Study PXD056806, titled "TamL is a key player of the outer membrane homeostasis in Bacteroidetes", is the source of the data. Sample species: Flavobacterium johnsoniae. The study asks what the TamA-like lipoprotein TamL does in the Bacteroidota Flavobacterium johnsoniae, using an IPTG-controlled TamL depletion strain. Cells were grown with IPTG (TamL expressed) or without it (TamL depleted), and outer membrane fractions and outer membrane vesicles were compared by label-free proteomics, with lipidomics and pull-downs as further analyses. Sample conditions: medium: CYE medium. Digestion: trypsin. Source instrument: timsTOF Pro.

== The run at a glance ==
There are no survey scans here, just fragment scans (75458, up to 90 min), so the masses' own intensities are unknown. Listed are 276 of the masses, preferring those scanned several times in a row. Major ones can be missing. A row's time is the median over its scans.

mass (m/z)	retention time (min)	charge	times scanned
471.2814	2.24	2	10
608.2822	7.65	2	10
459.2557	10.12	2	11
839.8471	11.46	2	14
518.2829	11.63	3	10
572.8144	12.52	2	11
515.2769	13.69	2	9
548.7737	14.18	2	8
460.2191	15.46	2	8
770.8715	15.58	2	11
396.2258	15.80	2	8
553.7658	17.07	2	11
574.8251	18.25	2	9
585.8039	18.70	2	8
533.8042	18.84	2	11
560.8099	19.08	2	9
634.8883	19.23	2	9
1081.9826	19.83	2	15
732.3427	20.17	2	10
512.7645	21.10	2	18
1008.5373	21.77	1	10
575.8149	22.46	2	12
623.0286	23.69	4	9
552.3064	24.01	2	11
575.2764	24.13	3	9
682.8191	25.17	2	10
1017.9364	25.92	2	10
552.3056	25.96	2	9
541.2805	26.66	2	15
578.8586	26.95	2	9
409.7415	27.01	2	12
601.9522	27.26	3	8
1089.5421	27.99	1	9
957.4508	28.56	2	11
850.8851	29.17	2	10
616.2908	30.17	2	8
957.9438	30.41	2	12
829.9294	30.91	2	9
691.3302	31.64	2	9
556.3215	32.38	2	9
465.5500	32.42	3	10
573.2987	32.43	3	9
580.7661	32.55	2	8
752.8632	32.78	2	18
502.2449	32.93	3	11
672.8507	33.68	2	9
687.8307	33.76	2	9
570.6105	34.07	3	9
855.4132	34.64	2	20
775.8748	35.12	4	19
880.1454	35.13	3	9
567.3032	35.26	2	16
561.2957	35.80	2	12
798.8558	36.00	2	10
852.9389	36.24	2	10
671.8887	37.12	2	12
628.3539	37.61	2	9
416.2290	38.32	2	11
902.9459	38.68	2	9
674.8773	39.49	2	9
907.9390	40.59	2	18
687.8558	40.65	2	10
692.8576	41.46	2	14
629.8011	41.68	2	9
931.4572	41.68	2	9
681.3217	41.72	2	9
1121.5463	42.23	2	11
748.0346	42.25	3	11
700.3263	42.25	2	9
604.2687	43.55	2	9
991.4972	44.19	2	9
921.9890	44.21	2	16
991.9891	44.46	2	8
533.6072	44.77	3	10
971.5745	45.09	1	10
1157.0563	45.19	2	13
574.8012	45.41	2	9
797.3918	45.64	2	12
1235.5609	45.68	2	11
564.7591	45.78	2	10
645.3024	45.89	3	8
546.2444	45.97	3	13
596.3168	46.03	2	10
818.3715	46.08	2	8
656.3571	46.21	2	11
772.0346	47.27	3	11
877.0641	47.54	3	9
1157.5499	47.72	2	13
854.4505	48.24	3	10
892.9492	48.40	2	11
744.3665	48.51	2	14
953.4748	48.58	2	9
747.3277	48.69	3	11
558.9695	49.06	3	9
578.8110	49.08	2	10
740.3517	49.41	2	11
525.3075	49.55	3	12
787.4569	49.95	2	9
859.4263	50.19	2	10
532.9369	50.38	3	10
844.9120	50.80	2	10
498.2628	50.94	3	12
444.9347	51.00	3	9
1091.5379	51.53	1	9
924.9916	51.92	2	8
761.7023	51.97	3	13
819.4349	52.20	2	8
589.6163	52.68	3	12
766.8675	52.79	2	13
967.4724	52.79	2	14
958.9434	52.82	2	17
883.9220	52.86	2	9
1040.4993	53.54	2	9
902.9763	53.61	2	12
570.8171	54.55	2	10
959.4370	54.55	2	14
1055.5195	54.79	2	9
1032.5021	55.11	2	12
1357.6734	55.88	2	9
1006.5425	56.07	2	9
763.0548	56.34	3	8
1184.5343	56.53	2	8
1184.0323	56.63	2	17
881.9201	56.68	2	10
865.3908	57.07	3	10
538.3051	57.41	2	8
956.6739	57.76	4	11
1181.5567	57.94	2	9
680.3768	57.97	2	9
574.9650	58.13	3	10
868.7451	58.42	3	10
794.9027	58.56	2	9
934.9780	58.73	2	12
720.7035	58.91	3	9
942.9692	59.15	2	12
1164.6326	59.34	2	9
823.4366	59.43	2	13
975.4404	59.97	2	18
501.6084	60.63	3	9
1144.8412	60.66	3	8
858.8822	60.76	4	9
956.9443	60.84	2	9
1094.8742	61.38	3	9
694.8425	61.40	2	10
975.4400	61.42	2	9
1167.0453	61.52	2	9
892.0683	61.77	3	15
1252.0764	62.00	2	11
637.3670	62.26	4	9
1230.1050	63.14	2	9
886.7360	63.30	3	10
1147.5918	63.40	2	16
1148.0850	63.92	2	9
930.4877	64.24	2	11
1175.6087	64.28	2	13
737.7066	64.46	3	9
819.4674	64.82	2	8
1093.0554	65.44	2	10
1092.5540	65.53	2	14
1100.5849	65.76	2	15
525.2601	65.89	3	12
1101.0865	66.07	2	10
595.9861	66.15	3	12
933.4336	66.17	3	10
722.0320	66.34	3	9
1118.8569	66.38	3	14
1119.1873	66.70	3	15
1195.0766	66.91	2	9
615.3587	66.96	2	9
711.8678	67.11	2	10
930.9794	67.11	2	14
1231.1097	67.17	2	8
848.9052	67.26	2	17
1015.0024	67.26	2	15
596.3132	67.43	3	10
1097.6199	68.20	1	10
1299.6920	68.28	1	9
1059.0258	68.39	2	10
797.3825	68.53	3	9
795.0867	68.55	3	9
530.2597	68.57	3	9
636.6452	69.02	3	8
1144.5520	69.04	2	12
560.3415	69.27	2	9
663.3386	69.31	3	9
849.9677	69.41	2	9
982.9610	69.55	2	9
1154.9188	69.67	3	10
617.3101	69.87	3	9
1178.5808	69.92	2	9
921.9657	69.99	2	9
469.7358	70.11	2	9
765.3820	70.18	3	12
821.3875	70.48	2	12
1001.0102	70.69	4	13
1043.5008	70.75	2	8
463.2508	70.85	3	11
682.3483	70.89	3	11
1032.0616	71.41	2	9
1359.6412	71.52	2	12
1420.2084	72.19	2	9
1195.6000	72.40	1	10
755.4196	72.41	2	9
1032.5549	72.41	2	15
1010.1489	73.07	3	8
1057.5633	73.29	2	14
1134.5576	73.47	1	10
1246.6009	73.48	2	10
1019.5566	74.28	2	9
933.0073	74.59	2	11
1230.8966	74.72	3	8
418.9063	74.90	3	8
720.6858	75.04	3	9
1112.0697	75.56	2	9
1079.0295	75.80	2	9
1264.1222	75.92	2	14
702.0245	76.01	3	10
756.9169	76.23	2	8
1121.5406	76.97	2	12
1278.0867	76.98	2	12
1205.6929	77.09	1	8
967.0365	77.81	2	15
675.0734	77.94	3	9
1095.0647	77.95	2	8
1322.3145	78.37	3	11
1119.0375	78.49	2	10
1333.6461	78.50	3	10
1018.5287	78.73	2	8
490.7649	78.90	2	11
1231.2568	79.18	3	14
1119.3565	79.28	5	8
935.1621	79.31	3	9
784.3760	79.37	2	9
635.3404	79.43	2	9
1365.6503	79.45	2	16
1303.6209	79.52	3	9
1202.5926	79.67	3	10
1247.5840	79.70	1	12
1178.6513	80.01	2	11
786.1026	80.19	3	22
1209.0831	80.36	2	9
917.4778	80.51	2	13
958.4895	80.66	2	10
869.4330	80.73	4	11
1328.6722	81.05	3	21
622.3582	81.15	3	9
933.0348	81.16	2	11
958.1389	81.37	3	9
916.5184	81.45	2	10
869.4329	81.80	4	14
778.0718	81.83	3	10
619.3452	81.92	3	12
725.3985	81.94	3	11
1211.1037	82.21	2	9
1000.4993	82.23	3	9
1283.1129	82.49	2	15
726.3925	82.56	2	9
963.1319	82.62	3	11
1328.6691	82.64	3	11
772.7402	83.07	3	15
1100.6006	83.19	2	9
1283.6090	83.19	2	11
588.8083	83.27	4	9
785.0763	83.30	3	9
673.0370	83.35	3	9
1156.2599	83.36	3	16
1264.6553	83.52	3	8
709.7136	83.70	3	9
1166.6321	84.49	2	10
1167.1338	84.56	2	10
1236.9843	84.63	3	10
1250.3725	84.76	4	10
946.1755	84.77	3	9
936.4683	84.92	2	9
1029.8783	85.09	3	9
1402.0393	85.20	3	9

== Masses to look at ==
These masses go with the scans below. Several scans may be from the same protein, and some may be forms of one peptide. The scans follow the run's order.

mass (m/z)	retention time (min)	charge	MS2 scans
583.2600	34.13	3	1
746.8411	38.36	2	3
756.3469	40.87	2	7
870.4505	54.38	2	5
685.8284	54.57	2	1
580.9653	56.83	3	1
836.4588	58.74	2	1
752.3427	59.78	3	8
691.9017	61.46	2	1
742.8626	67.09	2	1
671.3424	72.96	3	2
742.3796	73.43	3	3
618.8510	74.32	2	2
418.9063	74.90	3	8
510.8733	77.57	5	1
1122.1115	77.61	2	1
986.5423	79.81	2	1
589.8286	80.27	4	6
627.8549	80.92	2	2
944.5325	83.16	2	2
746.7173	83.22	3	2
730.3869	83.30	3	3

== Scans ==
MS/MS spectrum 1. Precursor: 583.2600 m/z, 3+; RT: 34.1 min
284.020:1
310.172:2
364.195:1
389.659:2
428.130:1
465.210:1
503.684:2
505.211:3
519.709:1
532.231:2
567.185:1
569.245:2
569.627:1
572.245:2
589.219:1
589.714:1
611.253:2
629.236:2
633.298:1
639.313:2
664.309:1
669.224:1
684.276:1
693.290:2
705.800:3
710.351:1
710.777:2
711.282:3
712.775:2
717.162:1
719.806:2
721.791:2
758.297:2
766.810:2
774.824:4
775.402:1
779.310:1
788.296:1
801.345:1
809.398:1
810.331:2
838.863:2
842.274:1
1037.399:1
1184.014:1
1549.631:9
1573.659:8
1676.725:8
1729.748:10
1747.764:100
Best candidate: AKYFTEYPAGSGQYK + a calcium ion in place of two protons (+37.947 Da) (site open), 90%
Protein: RagB/SusD domain protein (Fjoh_0404, A5FMX2)
Fragment annotation: y2 +YK 310.17; y6 639.31; y7 +A 710.35; y12 2+ 693.29; y13 2+ +Y 774.82; y14 +K 1676.73; y14 2+ 838.86; b6 2+ 389.66; b8 2+ +YP 519.71; b13 2+ 719.81; b14 2+ +Y 801.35; y12-H2O 2+ 684.28; b13-NH3 2+ 711.28; precursor 1747.76

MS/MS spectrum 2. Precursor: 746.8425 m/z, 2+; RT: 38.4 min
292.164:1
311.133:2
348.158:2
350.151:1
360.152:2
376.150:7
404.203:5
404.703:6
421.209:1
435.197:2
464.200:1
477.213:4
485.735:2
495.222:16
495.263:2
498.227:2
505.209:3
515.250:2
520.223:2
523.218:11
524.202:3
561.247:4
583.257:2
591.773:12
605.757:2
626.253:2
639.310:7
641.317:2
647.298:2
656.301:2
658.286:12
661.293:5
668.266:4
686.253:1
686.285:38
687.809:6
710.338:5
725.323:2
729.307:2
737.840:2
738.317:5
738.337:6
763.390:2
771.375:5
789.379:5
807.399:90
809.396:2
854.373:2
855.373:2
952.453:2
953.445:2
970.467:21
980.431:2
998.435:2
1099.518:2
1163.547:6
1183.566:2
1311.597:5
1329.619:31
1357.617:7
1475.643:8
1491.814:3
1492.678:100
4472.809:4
Best candidate: YFT[Dehydrated]EYPAGSGQYK, 85%
Protein: RagB/SusD domain protein (Fjoh_0404, A5FMX2)
Fragment annotation: y4 495.26; y6 +GS 639.31; y7 +A 710.34; y8 +P 807.40; y8 2+ 404.20; y9 +Y 970.47; y9 2+ 485.74; y10 +E 1099.52; y11 2+ +T[Dehydrated] 591.77; y12 +F 1329.62; b2 +YF 311.13; b4 +T[Dehydrated]E 523.22; b5 +Y 686.29; b7 +PA 854.37; b9 +GS 998.44; y2-H2O 292.16; y3-NH3 421.21; y8-H2O 789.38; y9-H2O 952.45; y9-NH3 953.45; y9-NH3 2+ 477.21; y11-NH3 2+ 583.26; y12-H2O 1311.60; y12-H2O 2+ 656.30; b4-H2O 505.21; b5-H2O 668.27; b9-H2O 980.43; a4 495.22; a5 658.29; precursor-H2O 2+ 737.84; precursor-NH3 2+ 738.34; precursor 1492.68; T[Dehydrated]EY internal 376.15; PAGSGQ internal 498.23

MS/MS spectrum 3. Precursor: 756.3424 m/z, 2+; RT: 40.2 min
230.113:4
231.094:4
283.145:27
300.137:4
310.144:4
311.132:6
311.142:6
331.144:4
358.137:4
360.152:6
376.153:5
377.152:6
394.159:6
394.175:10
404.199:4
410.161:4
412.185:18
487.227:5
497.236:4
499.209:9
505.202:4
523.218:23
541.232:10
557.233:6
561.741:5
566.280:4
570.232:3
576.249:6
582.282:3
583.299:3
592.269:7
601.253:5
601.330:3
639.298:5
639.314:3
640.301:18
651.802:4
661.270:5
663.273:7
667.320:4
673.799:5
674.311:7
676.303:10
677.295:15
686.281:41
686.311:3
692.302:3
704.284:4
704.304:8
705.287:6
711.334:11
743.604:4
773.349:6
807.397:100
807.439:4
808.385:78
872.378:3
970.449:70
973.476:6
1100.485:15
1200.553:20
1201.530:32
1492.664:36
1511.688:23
Best candidate: YFTEYPAGSGQYK isolated at M+1, 80%; YFTEYPAGSGQ[Deamidated]YK, 5%
Either deamidation, or the instrument picked a heavier isotope.
Protein: RagB/SusD domain protein (Fjoh_0404, A5FMX2)
Fragment annotation (best match): y5 582.28; y6 +G 639.31; y8 +PA 807.40; y8 2+ 404.20; y9 +Y 970.45; y11 +TE 1200.55; y12 2+ +F 674.31; b2 +YF 311.14; b3 +T 412.19; b4 +E 541.23; b5 +Y 704.28; b7 +PA 872.38; b11 1201.53; y11-NH3 2+ 592.27; b3-H2O 394.18; b4-H2O 523.22; b5-H2O 686.28; a2 283.15; TEY internal 394.16; b5 iso1 705.29

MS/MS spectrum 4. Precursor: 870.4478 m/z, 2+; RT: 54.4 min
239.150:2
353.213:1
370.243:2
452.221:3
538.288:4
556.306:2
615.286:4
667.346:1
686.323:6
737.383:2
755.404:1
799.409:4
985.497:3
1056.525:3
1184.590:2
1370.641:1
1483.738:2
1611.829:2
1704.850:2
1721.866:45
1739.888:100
Best candidate: QKIGEQAWIAYYNR, 99%
Protein: RagB/SusD domain protein (Fjoh_0404, A5FMX2)
Fragment annotation: y3 +YNR 452.22; y4 +Y 615.29; y5 +A 686.32; y6 +I 799.41; y7 +W 985.50; y8 +A 1056.53; y9 +Q 1184.59; y11 +GE 1370.64; y12 +I 1483.74; y13 +K 1611.83; b3 +QKI 370.24; b5 +GE 556.31; b7 +QA 755.40; b2-H2O 239.15; b3-NH3 353.21; b5-H2O 538.29; b6-NH3 667.35; b7-H2O 737.38; precursor 1739.89

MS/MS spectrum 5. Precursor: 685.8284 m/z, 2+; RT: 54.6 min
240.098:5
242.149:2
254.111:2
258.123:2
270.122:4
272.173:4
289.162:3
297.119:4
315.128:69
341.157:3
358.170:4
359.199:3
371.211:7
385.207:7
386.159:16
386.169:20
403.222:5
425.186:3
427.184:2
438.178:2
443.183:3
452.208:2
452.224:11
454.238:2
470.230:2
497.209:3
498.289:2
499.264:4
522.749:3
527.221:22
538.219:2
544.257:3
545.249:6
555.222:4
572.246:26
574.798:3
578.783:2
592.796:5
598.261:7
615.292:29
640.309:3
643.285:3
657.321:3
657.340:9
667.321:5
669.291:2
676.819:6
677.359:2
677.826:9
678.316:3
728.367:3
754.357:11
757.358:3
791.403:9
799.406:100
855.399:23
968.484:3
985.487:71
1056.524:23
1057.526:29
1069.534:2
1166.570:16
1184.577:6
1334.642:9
Relative to scan 4, the neutral mass is about 369.24 Da lighter. The peaks in common include that scan's y3, y4, y6, y7, y8 and y9. Shifted by that mass: scan 4's b7 to 386.17 (b4 here).
Best candidate: GEQAWIAYYNR, 99%
Protein: RagB/SusD domain protein (Fjoh_0404, A5FMX2)
Fragment annotation: y2 +NR 289.16; y3 +Y 452.22; y4 +Y 615.29; y6 +IA 799.41; y7 +W 985.49; y8 +A 1056.52; y9 +Q 1184.58; y9 2+ 592.80; y10 2+ +E 657.32; b3 +GEQ 315.13; b4 +A 386.17; b5 +W 572.25; y4-NH3 598.26; y5-NH3 669.29; b3-H2O 297.12; b5-NH3 555.22; b6-H2O 667.32; a4 358.17; precursor-H2O 2+ 676.82; AW internal 258.12; QAWI internal 499.26; y8 iso1 1057.53

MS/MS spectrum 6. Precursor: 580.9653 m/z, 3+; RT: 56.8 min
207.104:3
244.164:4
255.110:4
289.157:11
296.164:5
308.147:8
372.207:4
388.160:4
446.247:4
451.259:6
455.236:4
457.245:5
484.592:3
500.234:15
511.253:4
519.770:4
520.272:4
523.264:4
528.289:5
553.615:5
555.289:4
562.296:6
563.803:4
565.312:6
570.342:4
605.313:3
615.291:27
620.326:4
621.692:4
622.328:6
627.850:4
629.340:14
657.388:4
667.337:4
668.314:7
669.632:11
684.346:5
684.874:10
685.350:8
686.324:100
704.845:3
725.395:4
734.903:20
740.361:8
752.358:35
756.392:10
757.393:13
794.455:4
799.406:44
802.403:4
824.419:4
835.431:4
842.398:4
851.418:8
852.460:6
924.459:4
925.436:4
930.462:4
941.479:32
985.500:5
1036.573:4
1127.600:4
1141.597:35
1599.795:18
Against scan 4, this peptide measures about 0.99 Da heavier. Shared peaks include scan 4's y4, y5, y6 and y7. Moved by the same mass: that scan's b7 to 756.39.
Best candidate: QKIGEQ[Deamidated]AWIAYYNR, 50%; Q[Deamidated]KIGEQAWIAYYNR, 30%
These differ only in where the modification sits.
Protein: RagB/SusD domain protein (Fjoh_0404, A5FMX2), if the peptide is right
Fragment annotation (best match): y2 +NR 289.16; y4 +YY 615.29; y4 2+ 308.15; y5 +A 686.32; y6 +I 799.41; y7 +W 985.50; b6 685.35; b7 +A 756.39; b9 2+ +WI 528.29; b10 2+ +A 563.80; b6-H2O 667.34; b6-NH3 668.31; b8-H2O 924.46; b8-NH3 925.44; b9-NH3 2+ 519.77; b10-NH3 2+ 555.29; IAYY internal 511.25; b9-NH3 2+ iso1 520.27

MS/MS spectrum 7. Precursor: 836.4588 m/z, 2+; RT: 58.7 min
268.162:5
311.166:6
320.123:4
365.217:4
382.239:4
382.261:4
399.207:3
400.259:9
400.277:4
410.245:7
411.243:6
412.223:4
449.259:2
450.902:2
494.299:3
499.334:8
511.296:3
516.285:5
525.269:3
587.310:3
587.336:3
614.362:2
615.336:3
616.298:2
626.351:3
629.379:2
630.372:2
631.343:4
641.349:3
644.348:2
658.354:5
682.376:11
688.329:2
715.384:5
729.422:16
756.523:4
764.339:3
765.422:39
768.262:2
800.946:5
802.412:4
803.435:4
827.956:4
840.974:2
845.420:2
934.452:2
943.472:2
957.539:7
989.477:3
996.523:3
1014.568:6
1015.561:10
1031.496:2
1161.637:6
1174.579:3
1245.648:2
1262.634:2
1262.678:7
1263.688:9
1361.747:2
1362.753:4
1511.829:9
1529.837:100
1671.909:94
Best candidate: AAPAVTFGDITEVPKR, 99%
Protein: RagB/SusD domain protein (Fjoh_0404, A5FMX2)
Fragment annotation: y3 +PKR 400.26; y4 +V 499.33; y6 +TE 729.42; y8 +DI 957.54; y9 +G 1014.57; y10 +F 1161.64; y11 +T 1262.68; y12 +V 1361.75; y14 +PA 1529.84; y14 2+ 765.42; y15 2+ +A 800.95; b4 311.17; b5 +V 410.25; b6 +T 511.30; b7 +F 658.35; b8 +G 715.38; b10 +DI 943.47; y11-NH3 1245.65; y14-H2O 1511.83; precursor-NH3 2+ 827.96; precursor 1671.91; FGD internal 320.12; PAVTF internal 516.29; y11 iso1 1263.69; y12 iso1 1362.75

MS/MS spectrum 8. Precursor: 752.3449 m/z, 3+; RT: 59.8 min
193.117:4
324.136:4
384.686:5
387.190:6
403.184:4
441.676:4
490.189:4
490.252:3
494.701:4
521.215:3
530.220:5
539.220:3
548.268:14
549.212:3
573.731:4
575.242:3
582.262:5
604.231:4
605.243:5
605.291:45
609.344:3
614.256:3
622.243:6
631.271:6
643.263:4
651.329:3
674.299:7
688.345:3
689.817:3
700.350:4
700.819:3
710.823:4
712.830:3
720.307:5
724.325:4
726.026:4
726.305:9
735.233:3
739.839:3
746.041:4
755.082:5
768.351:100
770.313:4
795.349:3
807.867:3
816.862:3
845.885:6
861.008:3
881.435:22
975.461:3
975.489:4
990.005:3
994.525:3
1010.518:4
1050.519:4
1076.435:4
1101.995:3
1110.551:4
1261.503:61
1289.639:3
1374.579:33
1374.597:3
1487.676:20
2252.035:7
Best candidate: LDHSEGSFDSADLIYGGDTQK, 90%
Protein: RagB/SusD domain protein (Fjoh_0404, A5FMX2)
Fragment annotation: y5 548.27; y6 +G 605.29; y7 +Y 768.35; y7 2+ 384.69; y8 +I 881.44; y9 +L 994.53; b5 582.26; b7 +GS 726.31; b9 2+ +FD 494.70; b11 2+ +SA 573.73; b12 +D 1261.50; b13 +L 1374.58; b14 +I 1487.68; b12-H2O 2+ 622.24; b15-H2O 2+ 816.86; SADL internal 387.19

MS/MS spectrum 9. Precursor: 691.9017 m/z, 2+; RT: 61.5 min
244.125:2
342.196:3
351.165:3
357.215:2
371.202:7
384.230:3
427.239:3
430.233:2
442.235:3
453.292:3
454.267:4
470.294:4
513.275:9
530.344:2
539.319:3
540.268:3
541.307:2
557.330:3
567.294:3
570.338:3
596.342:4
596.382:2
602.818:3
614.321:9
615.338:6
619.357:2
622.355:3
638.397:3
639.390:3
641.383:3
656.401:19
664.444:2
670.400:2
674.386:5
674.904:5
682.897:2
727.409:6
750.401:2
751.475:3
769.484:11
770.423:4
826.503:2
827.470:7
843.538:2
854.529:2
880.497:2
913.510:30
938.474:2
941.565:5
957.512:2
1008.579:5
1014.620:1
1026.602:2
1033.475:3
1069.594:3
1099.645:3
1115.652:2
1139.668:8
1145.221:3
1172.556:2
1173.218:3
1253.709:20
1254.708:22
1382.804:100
Best candidate: KDLLSVLTAASHK, 99%
Protein: RagB/SusD domain protein (Fjoh_0404, A5FMX2)
Fragment annotation: y3 +SHK 371.20; y4 +A 442.24; y5 +A 513.28; y6 +T 614.32; y7 +L 727.41; y9 +SV 913.51; y10 +L 1026.60; y11 +L 1139.67; y11 2+ 570.34; y12 +D 1254.71; b2 +KD 244.13; b3 +L 357.22; b4 +L 470.29; b5 +S 557.33; b6 +V 656.40; b7 +L 769.48; b9 +TA 941.57; b11 +AS 1099.65; y10-H2O 1008.58; b5-H2O 539.32; b6-H2O 638.40; b7-H2O 751.48; b11-H2O 2+ 541.31; precursor-H2O 2+ 682.90; precursor 1382.80

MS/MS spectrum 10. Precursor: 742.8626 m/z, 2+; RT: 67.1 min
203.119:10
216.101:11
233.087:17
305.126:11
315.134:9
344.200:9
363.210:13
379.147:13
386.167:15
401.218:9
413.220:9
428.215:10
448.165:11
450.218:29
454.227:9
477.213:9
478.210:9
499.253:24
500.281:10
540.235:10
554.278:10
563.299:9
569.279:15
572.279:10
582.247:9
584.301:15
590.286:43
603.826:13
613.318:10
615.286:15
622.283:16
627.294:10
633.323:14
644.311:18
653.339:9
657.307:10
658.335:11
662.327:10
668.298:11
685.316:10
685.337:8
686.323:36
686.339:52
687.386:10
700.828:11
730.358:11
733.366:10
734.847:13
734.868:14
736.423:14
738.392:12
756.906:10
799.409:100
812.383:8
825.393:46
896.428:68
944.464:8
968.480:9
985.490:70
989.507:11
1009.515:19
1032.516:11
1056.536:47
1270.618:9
Best candidate: IGEQAWIAYYNR isolated at M+1, 80%; IGEQ[Deamidated]AWIAYYNR, 10%
Either deamidation, or the instrument picked a heavier isotope.
Protein: RagB/SusD domain protein (Fjoh_0404, A5FMX2)
Fragment annotation (best match): y4 615.29; y5 +A 686.32; y6 +I 799.41; y7 +W 985.49; y8 +A 1056.54; y10 2+ +EQ 657.31; b4 428.22; b5 +A 499.25; b6 +W 685.34; b9 +IAY 1032.52; y7-NH3 968.48; b6-NH3 668.30; precursor-H2O 2+ 733.37; GEQA internal 386.17; b6 iso1 686.34

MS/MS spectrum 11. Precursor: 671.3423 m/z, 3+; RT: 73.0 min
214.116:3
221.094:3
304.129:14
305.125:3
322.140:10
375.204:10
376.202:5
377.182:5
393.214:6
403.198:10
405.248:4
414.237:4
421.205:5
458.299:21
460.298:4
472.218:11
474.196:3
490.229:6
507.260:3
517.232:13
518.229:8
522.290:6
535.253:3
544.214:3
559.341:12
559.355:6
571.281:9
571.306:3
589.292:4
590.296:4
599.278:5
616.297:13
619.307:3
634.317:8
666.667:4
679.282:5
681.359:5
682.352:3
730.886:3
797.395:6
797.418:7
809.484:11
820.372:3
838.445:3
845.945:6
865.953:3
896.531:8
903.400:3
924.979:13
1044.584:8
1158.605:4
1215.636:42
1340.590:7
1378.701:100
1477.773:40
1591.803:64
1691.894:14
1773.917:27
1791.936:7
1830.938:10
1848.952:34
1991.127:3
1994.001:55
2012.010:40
Best candidate: YGTVNVYGDFSHLTPTIK, 99%
Protein: RagB/SusD domain protein (Fjoh_0404, A5FMX2)
Fragment annotation: y4 458.30; y5 +T 559.34; y7 +HL 809.48; y7 2+ 405.25; y8 +S 896.53; y9 2+ +F 522.29; y10 +D 1158.61; y11 +G 1215.64; y12 +Y 1378.70; y13 +V 1477.77; y14 +N 1591.80; y15 2+ +V 845.95; y16 +T 1791.94; y17 +G 1848.95; y17 2+ 924.98; b2 +YG 221.09; b3 +T 322.14; b4 +V 421.21; b5 +N 535.25; b6 +V 634.32; b7 +Y 797.40; b12 1340.59; y10-NH3 2+ 571.31; y13-NH3 2+ 730.89; y16-H2O 1773.92; y17-H2O 1830.94; b3-H2O 304.13; b4-H2O 403.20; b5-H2O 517.23; b5-NH3 518.23; b6-H2O 616.30; a4 393.21; a5 507.26; precursor 2012.01; NVY internal 377.18; TVNV internal 414.24

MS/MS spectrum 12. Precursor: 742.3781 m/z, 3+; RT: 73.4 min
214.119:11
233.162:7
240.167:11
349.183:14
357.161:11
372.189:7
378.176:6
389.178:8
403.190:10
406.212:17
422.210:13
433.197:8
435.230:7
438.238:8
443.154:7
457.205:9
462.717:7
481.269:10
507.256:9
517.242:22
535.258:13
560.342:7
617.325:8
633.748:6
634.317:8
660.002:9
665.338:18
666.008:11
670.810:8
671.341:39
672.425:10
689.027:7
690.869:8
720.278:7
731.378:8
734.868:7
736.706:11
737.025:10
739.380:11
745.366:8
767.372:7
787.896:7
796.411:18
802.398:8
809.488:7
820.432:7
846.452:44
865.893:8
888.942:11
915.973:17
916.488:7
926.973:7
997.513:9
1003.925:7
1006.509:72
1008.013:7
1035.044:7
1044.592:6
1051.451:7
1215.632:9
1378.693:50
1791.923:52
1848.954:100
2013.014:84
Relative to scan 11, this peptide measures about 213.11 Da heavier. Recurring here: scan 11's y7, y11, y12, y16 and y17. Shifted by that mass: scan 11's b3 to 535.26 (b6 here), b4 to 634.32 (b7 here).
Best candidate: GGVYGTVNVYGDFSHLTPTIK, 99%
Protein: RagB/SusD domain protein (Fjoh_0404, A5FMX2)
Fragment annotation: y6 672.43; y7 +H 809.49; y11 1215.63; y12 +Y 1378.69; y13 2+ +V 739.38; y14 2+ +N 796.41; y16 +TV 1791.92; y17 +G 1848.95; y18 2+ +Y 1006.51; y18 3+ 671.34; b3 +GGV 214.12; b6 +YGT 535.26; b7 +V 634.32; y14-NH3 2+ 787.90; y17-H2O 2+ 915.97; y18-H2O 2+ 997.51; b6-H2O 517.24; a6 507.26; precursor-NH3 3+ 736.71; GTVN internal 372.19

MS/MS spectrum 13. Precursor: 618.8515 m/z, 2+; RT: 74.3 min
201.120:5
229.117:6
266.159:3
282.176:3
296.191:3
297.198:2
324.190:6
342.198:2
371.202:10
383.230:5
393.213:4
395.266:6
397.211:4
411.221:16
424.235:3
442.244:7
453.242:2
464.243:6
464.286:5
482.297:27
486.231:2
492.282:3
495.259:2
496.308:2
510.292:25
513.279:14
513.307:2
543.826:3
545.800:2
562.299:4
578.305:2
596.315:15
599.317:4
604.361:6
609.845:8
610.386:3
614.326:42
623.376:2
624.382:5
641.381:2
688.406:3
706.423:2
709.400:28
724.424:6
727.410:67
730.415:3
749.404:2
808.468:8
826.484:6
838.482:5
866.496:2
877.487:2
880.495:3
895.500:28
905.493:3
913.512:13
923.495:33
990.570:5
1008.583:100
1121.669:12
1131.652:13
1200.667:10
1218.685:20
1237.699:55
Relative to scan 9, the neutral mass is about 146.10 Da lighter. Recurring here: scan 9's y3, y4, y5, y6 and y7. Moved by the same mass: that scan's b5 to 411.22 (b4 here), b6 to 510.29 (b5 here), b7 to 623.38 (b6 here).
Best candidate: DLLS[Dehydrated]VLTAASHK, 90%
Protein: RagB/SusD domain protein (Fjoh_0404, A5FMX2)
Fragment annotation: y3 +SHK 371.20; y4 +A 442.24; y5 +A 513.28; y6 +T 614.33; y7 +L 727.41; y8 +V 826.48; y9 +S[Dehydrated] 895.50; y10 +L 1008.58; y11 +L 1121.67; b2 +DL 229.12; b3 +L 342.20; b4 +S[Dehydrated] 411.22; b5 +V 510.29; b6 +L 623.38; b7 +T 724.42; b9 +AA 866.50; b11 2+ +SH 545.80; y2-H2O 266.16; y4-H2O 424.24; y6-H2O 596.32; y7-H2O 709.40; y8-H2O 808.47; y9-H2O 877.49; y10-H2O 990.57; b3-H2O 324.19; b4-H2O 393.21; b5-H2O 492.28; b7-H2O 706.42; a2 201.12; a4 383.23; a5 482.30; precursor-H2O 2+ 609.85; LLS[Dehydrated]V internal 395.27

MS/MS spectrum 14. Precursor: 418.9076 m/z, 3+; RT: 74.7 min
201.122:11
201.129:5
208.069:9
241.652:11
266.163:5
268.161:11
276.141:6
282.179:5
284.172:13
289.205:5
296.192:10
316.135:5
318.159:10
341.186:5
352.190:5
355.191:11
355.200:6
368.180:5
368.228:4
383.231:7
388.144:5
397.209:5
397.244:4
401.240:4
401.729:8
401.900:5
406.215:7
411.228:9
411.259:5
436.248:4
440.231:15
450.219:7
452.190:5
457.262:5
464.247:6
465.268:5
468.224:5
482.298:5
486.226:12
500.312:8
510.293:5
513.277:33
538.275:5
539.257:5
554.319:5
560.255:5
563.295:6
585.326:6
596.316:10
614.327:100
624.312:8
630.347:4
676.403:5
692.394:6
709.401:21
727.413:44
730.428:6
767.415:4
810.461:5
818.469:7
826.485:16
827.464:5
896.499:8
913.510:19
Relative to scan 13, the neutral mass is about 18.01 Da heavier. Recurring here: that scan's y5, y6, y7 and y8. Moved by the same mass: that scan's y9 to 913.51.
Best candidate: DLLSVLTAASHK, 99%
Protein: RagB/SusD domain protein (Fjoh_0404, A5FMX2)
Fragment annotation: y2 +HK 284.17; y5 +AAS 513.28; y6 +T 614.33; y7 +L 727.41; y8 +V 826.49; y9 +S 913.51; y9 2+ 457.26; y2-H2O 266.16; y6-H2O 596.32; y7-H2O 709.40; y7-H2O 2+ 355.20; b4-H2O 411.23; b5-H2O 510.29; a2 201.12; SVLT internal 401.24

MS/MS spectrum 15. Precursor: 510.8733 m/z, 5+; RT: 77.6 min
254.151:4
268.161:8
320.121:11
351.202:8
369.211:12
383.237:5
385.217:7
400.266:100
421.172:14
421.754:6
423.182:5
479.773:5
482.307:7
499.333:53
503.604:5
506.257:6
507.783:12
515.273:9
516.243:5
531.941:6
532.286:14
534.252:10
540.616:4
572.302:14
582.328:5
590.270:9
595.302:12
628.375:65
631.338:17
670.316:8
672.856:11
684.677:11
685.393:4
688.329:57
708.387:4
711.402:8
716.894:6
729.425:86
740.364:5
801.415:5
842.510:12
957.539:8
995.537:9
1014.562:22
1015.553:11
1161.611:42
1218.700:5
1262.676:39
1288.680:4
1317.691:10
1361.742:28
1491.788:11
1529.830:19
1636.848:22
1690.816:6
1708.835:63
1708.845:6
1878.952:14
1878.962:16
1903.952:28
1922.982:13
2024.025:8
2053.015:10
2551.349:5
Best candidate: no reliable match

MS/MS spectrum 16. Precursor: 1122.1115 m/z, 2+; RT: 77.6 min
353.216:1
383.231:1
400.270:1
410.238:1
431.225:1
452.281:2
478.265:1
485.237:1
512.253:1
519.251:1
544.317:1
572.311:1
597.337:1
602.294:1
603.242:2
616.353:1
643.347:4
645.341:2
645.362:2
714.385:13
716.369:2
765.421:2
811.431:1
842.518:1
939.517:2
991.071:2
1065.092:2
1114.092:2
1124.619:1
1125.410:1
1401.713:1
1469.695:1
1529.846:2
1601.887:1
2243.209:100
Best candidate: DFPVLAAPAVTFGDITEVPKR, 90%
Protein: RagB/SusD domain protein (Fjoh_0404, A5FMX2)
Fragment annotation: y3 +PKR 400.27; y7 842.52; y14 1529.85; y14 2+ 765.42; y19 2+ 991.07; b5 572.31; b6 +A 643.35; b7 +A 714.39; b8 +P 811.43; b14 1401.71; y8-H2O 939.52; a5 544.32; precursor 2243.21

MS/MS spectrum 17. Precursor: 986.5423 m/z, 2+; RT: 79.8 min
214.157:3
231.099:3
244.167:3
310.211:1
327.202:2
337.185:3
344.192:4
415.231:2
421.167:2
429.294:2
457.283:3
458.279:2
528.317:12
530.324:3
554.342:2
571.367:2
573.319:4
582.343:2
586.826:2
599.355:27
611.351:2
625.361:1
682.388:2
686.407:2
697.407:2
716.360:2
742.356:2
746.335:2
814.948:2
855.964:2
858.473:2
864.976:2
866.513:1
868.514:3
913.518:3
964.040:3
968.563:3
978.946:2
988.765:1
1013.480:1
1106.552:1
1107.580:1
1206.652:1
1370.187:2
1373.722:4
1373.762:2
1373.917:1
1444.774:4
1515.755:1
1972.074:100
Best candidate: FPVLAAPAVTFGDITEVPK, 99%
Protein: RagB/SusD domain protein (Fjoh_0404, A5FMX2)
Fragment annotation: y2 +PK 244.17; y5 +TEV 573.32; y6 +I 686.41; y8 +GD 858.47; y10 +TF 1106.55; y13 +PAV 1373.72; y14 +A 1444.77; y16 2+ +LA 814.95; b3 +FPV 344.19; b4 +L 457.28; b5 +A 528.32; b6 +A 599.36; b9 +PAV 866.51; y17-NH3 2+ 855.96; precursor 1972.07; PVL internal 310.21

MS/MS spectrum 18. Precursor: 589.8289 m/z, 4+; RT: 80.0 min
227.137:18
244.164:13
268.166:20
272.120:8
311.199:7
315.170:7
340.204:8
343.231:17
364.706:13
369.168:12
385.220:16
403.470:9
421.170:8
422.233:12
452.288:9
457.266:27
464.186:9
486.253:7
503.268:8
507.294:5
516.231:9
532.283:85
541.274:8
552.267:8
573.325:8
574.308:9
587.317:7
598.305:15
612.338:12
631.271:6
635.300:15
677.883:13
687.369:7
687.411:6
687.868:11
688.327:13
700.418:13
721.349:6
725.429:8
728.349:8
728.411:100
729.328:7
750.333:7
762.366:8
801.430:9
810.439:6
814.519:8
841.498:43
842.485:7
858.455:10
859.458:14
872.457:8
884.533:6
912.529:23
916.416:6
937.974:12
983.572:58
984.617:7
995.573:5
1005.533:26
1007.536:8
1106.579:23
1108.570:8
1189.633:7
Relative to scan 17, the neutral mass is about 384.22 Da heavier. Recurring here: that scan's y2, y5 and y8. Moved by the same mass: scan 17's b3 to 728.41 (b6 here), b4 to 841.50 (b7 here), b5 to 912.53 (b8 here), b6 to 983.57 (b9 here).
Best candidate: RLDFPVLAAPAVTFGDITEVPK, 99%
Protein: RagB/SusD domain protein (Fjoh_0404, A5FMX2)
Fragment annotation: y2 +PK 244.16; y3 +V 343.23; y5 +TE 573.33; y7 +DI 801.43; y8 +G 858.46; y9 +F 1005.53; y9 2+ 503.27; y10 +T 1106.58; y13 2+ +PAV 687.37; b3 +RLD 385.22; b4 +F 532.28; b5 2+ +P 315.17; b6 +V 728.41; b6 2+ 364.71; b7 +L 841.50; b8 +A 912.53; b9 +A 983.57; b19 2+ 1007.54; y2-NH3 227.14; a6 700.42; a8 884.53; PAV internal 268.17; TFGD internal 421.17; PVLAA internal 452.29; y13 2+ iso1 687.87

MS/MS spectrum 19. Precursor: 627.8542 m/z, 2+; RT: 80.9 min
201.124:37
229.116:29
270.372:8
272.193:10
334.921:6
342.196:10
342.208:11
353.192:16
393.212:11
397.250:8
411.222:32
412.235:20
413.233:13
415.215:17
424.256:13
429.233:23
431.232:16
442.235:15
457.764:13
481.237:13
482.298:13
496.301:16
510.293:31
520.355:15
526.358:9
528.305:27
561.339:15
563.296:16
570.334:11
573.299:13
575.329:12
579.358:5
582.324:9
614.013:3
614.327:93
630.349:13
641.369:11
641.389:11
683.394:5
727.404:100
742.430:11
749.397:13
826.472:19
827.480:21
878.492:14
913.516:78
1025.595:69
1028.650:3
Same neutral mass as scan 14, at another charge, but 6 min later. Shared peaks include that scan's y6, y7, y8 and y9.
Best candidate: DLLSVLTAASHK, 99%
Protein: RagB/SusD domain protein (Fjoh_0404, A5FMX2)
Fragment annotation: y4 442.24; y6 +TA 614.33; y7 +L 727.40; y8 +V 826.47; y9 +S 913.52; y11 2+ +LL 570.33; b2 +DL 229.12; b3 +L 342.21; b4 +S 429.23; b5 +V 528.31; b6 +L 641.39; b7 +T 742.43; y3-H2O 353.19; y11-H2O 2+ 561.34; b4-H2O 411.22; b5-H2O 510.29; a2 201.12; y8 iso1 827.48

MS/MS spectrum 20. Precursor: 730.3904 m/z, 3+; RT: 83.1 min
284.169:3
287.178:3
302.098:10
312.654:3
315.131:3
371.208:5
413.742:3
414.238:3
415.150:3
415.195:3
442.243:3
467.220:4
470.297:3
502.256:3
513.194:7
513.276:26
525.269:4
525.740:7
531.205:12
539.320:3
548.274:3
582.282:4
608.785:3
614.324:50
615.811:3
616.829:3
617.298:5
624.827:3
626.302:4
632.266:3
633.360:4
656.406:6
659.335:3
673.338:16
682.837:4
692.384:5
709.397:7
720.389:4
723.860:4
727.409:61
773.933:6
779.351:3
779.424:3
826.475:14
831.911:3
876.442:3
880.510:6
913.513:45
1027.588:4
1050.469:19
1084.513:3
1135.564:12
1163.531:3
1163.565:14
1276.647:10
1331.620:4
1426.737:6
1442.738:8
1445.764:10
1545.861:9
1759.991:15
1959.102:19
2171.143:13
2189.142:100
Against scan 9, this peptide measures about 806.36 Da heavier. Recurring here: scan 9's y3, y4, y5, y6, y7 and y9. Moved by the same mass: scan 9's b2 to 1050.47 (b9 here), b3 to 1163.57 (b10 here), b4 to 1276.65 (b11 here).
Best candidate: DDAQTIYKDLLSVLTAASHK, 99%
Protein: RagB/SusD domain protein (Fjoh_0404, A5FMX2)
Fragment annotation: y2 +HK 284.17; y3 +S 371.21; y4 +A 442.24; y5 +A 513.28; y6 +T 614.32; y7 +L 727.41; y8 +V 826.48; y8 2+ 413.74; y9 +S 913.51; y14 1545.86; y16 +TI 1759.99; y16 2+ 880.51; y18 +AQ 1959.10; b3 +DDA 302.10; b5 +QT 531.21; b9 1050.47; b9 2+ 525.74; b10 +L 1163.57; b10 2+ 582.28; b11 +L 1276.65; y7-H2O 709.40; b5-H2O 513.19; b12-H2O 2+ 673.34; b14-H2O 2+ 779.42; a10 1135.56; precursor 2189.14; DAQ internal 315.13; AQTI internal 414.24; KDLL internal 470.30

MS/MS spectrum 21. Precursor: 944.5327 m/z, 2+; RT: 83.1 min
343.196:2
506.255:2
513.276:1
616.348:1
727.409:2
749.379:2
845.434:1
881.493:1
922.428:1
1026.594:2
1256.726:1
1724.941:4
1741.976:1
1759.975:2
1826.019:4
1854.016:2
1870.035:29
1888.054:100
Against scan 20, this peptide measures about 301.10 Da lighter. Recurring here: scan 20's y5, y7 and y16. Shifted by that mass: scan 20's b9 to 749.38 (b6 here).
Best candidate: QTIYKDLLSVLTAASHK, 90%
Protein: RagB/SusD domain protein (Fjoh_0404, A5FMX2)
Fragment annotation: y5 513.28; y7 +LT 727.41; y10 +LSV 1026.59; y16 1759.98; b3 +QTI 343.20; b4 +Y 506.26; b6 +KD 749.38; b16 1741.98; b5-H2O 616.35; b7-NH3 845.43; b11-H2O 1256.73; b16-NH3 1724.94; precursor 1888.05

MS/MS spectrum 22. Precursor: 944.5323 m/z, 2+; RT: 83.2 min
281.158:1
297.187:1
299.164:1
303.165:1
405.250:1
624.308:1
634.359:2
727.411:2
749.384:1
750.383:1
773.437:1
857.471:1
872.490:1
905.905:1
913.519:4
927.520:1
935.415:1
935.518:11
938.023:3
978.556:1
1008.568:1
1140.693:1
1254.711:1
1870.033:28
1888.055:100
Compared with scan 20, this peptide measures about 301.10 Da lighter. Recurring here: scan 20's y7 and y9. Moved by the same mass: scan 20's b9 to 749.38 (b6 here).
Best candidate: QTIYKDLLSVLTAASHK, 90%
Protein: RagB/SusD domain protein (Fjoh_0404, A5FMX2)
Fragment annotation: y7 727.41; y9 +SV 913.52; y12 +DLL 1254.71; y14 2+ +YK 773.44; b5 634.36; b6 +D 749.38; precursor 1888.06

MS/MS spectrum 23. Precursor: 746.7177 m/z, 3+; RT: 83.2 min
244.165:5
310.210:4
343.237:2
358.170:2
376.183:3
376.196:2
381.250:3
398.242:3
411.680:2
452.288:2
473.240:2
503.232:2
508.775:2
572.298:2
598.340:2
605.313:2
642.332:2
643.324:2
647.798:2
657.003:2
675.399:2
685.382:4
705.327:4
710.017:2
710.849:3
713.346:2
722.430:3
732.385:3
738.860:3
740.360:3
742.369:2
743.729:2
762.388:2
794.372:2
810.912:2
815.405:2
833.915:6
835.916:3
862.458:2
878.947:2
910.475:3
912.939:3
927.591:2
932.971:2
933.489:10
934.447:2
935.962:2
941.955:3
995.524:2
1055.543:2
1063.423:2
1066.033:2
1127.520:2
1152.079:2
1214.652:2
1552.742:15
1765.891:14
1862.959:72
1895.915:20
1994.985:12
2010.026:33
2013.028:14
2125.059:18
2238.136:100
Best candidate: LDFPVLAAPAVTFGDITEVPK with a calcium ion in place of two protons (+37.947 Da); the site is not settled, 40%
Protein: RagB/SusD domain protein (Fjoh_0404, A5FMX2), if the peptide is right
Fragment annotation: y2 +PK 244.17; y3 +V 343.24; y16 2+ 833.92; y17 +V 1765.89; y18 +P 1862.96; y19 +F 2010.03; y20 +D 2125.06; b3 +LDF 376.18; b4 +P 473.24; b5 +V 572.30; b6 +L 685.38; b15 1552.74; b18 +ITE 1895.92; b19 +V 1994.99; y7-NH3 2+ 411.68; b3-H2O 358.17; precursor 2238.14; PVL internal 310.21; PVLA internal 381.25; PVLAA internal 452.29

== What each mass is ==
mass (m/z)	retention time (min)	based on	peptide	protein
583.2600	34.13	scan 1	AKYFTEYPAGSGQYK + a calcium ion in place of two protons (+37.947 Da) (site open)	RagB/SusD domain protein (A5FMX2)
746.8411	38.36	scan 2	YFT[Dehydrated]EYPAGSGQYK	RagB/SusD domain protein (A5FMX2)
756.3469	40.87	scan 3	YFTEYPAGSGQYK isolated at M+1 (uncertain)	RagB/SusD domain protein (A5FMX2)
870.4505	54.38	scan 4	QKIGEQAWIAYYNR	RagB/SusD domain protein (A5FMX2)
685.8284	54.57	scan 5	GEQAWIAYYNR	RagB/SusD domain protein (A5FMX2)
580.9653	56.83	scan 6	QKIGEQ[Deamidated]AWIAYYNR (uncertain)	RagB/SusD domain protein (A5FMX2), if the peptide is right
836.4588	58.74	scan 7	AAPAVTFGDITEVPKR	RagB/SusD domain protein (A5FMX2)
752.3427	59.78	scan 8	LDHSEGSFDSADLIYGGDTQK	RagB/SusD domain protein (A5FMX2)
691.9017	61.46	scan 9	KDLLSVLTAASHK	RagB/SusD domain protein (A5FMX2)
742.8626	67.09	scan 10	IGEQAWIAYYNR isolated at M+1 (uncertain)	RagB/SusD domain protein (A5FMX2)
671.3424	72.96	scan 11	YGTVNVYGDFSHLTPTIK	RagB/SusD domain protein (A5FMX2)
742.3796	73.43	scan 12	GGVYGTVNVYGDFSHLTPTIK	RagB/SusD domain protein (A5FMX2)
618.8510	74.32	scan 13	DLLS[Dehydrated]VLTAASHK	RagB/SusD domain protein (A5FMX2)
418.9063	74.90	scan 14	DLLSVLTAASHK	RagB/SusD domain protein (A5FMX2)
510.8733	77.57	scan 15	unlabelled	-
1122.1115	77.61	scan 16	DFPVLAAPAVTFGDITEVPKR	RagB/SusD domain protein (A5FMX2)
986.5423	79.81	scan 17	FPVLAAPAVTFGDITEVPK	RagB/SusD domain protein (A5FMX2)
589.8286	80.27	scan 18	RLDFPVLAAPAVTFGDITEVPK	RagB/SusD domain protein (A5FMX2)
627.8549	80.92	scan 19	DLLSVLTAASHK	RagB/SusD domain protein (A5FMX2)
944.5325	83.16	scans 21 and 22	QTIYKDLLSVLTAASHK	RagB/SusD domain protein (A5FMX2)
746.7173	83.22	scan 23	LDFPVLAAPAVTFGDITEVPK plus a calcium ion in place of two protons (+37.947 Da), site not determined (only a guess)	RagB/SusD domain protein (A5FMX2), if the peptide is right
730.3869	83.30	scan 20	DDAQTIYKDLLSVLTAASHK	RagB/SusD domain protein (A5FMX2)

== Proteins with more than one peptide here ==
- Scans 1, 2, 3, 4, 5, 7, 8, 9, 10, 11, 12, 13, 14, 16, 17, 18, 19, 20, 21 and 22: 16 peptides of RagB/SusD domain protein (Fjoh_0404, A5FMX2). These scans cover residues 169-209, 298-333, 407-420 and 430-452 of its 488 residues. Scans 6 and 23 may belong here too.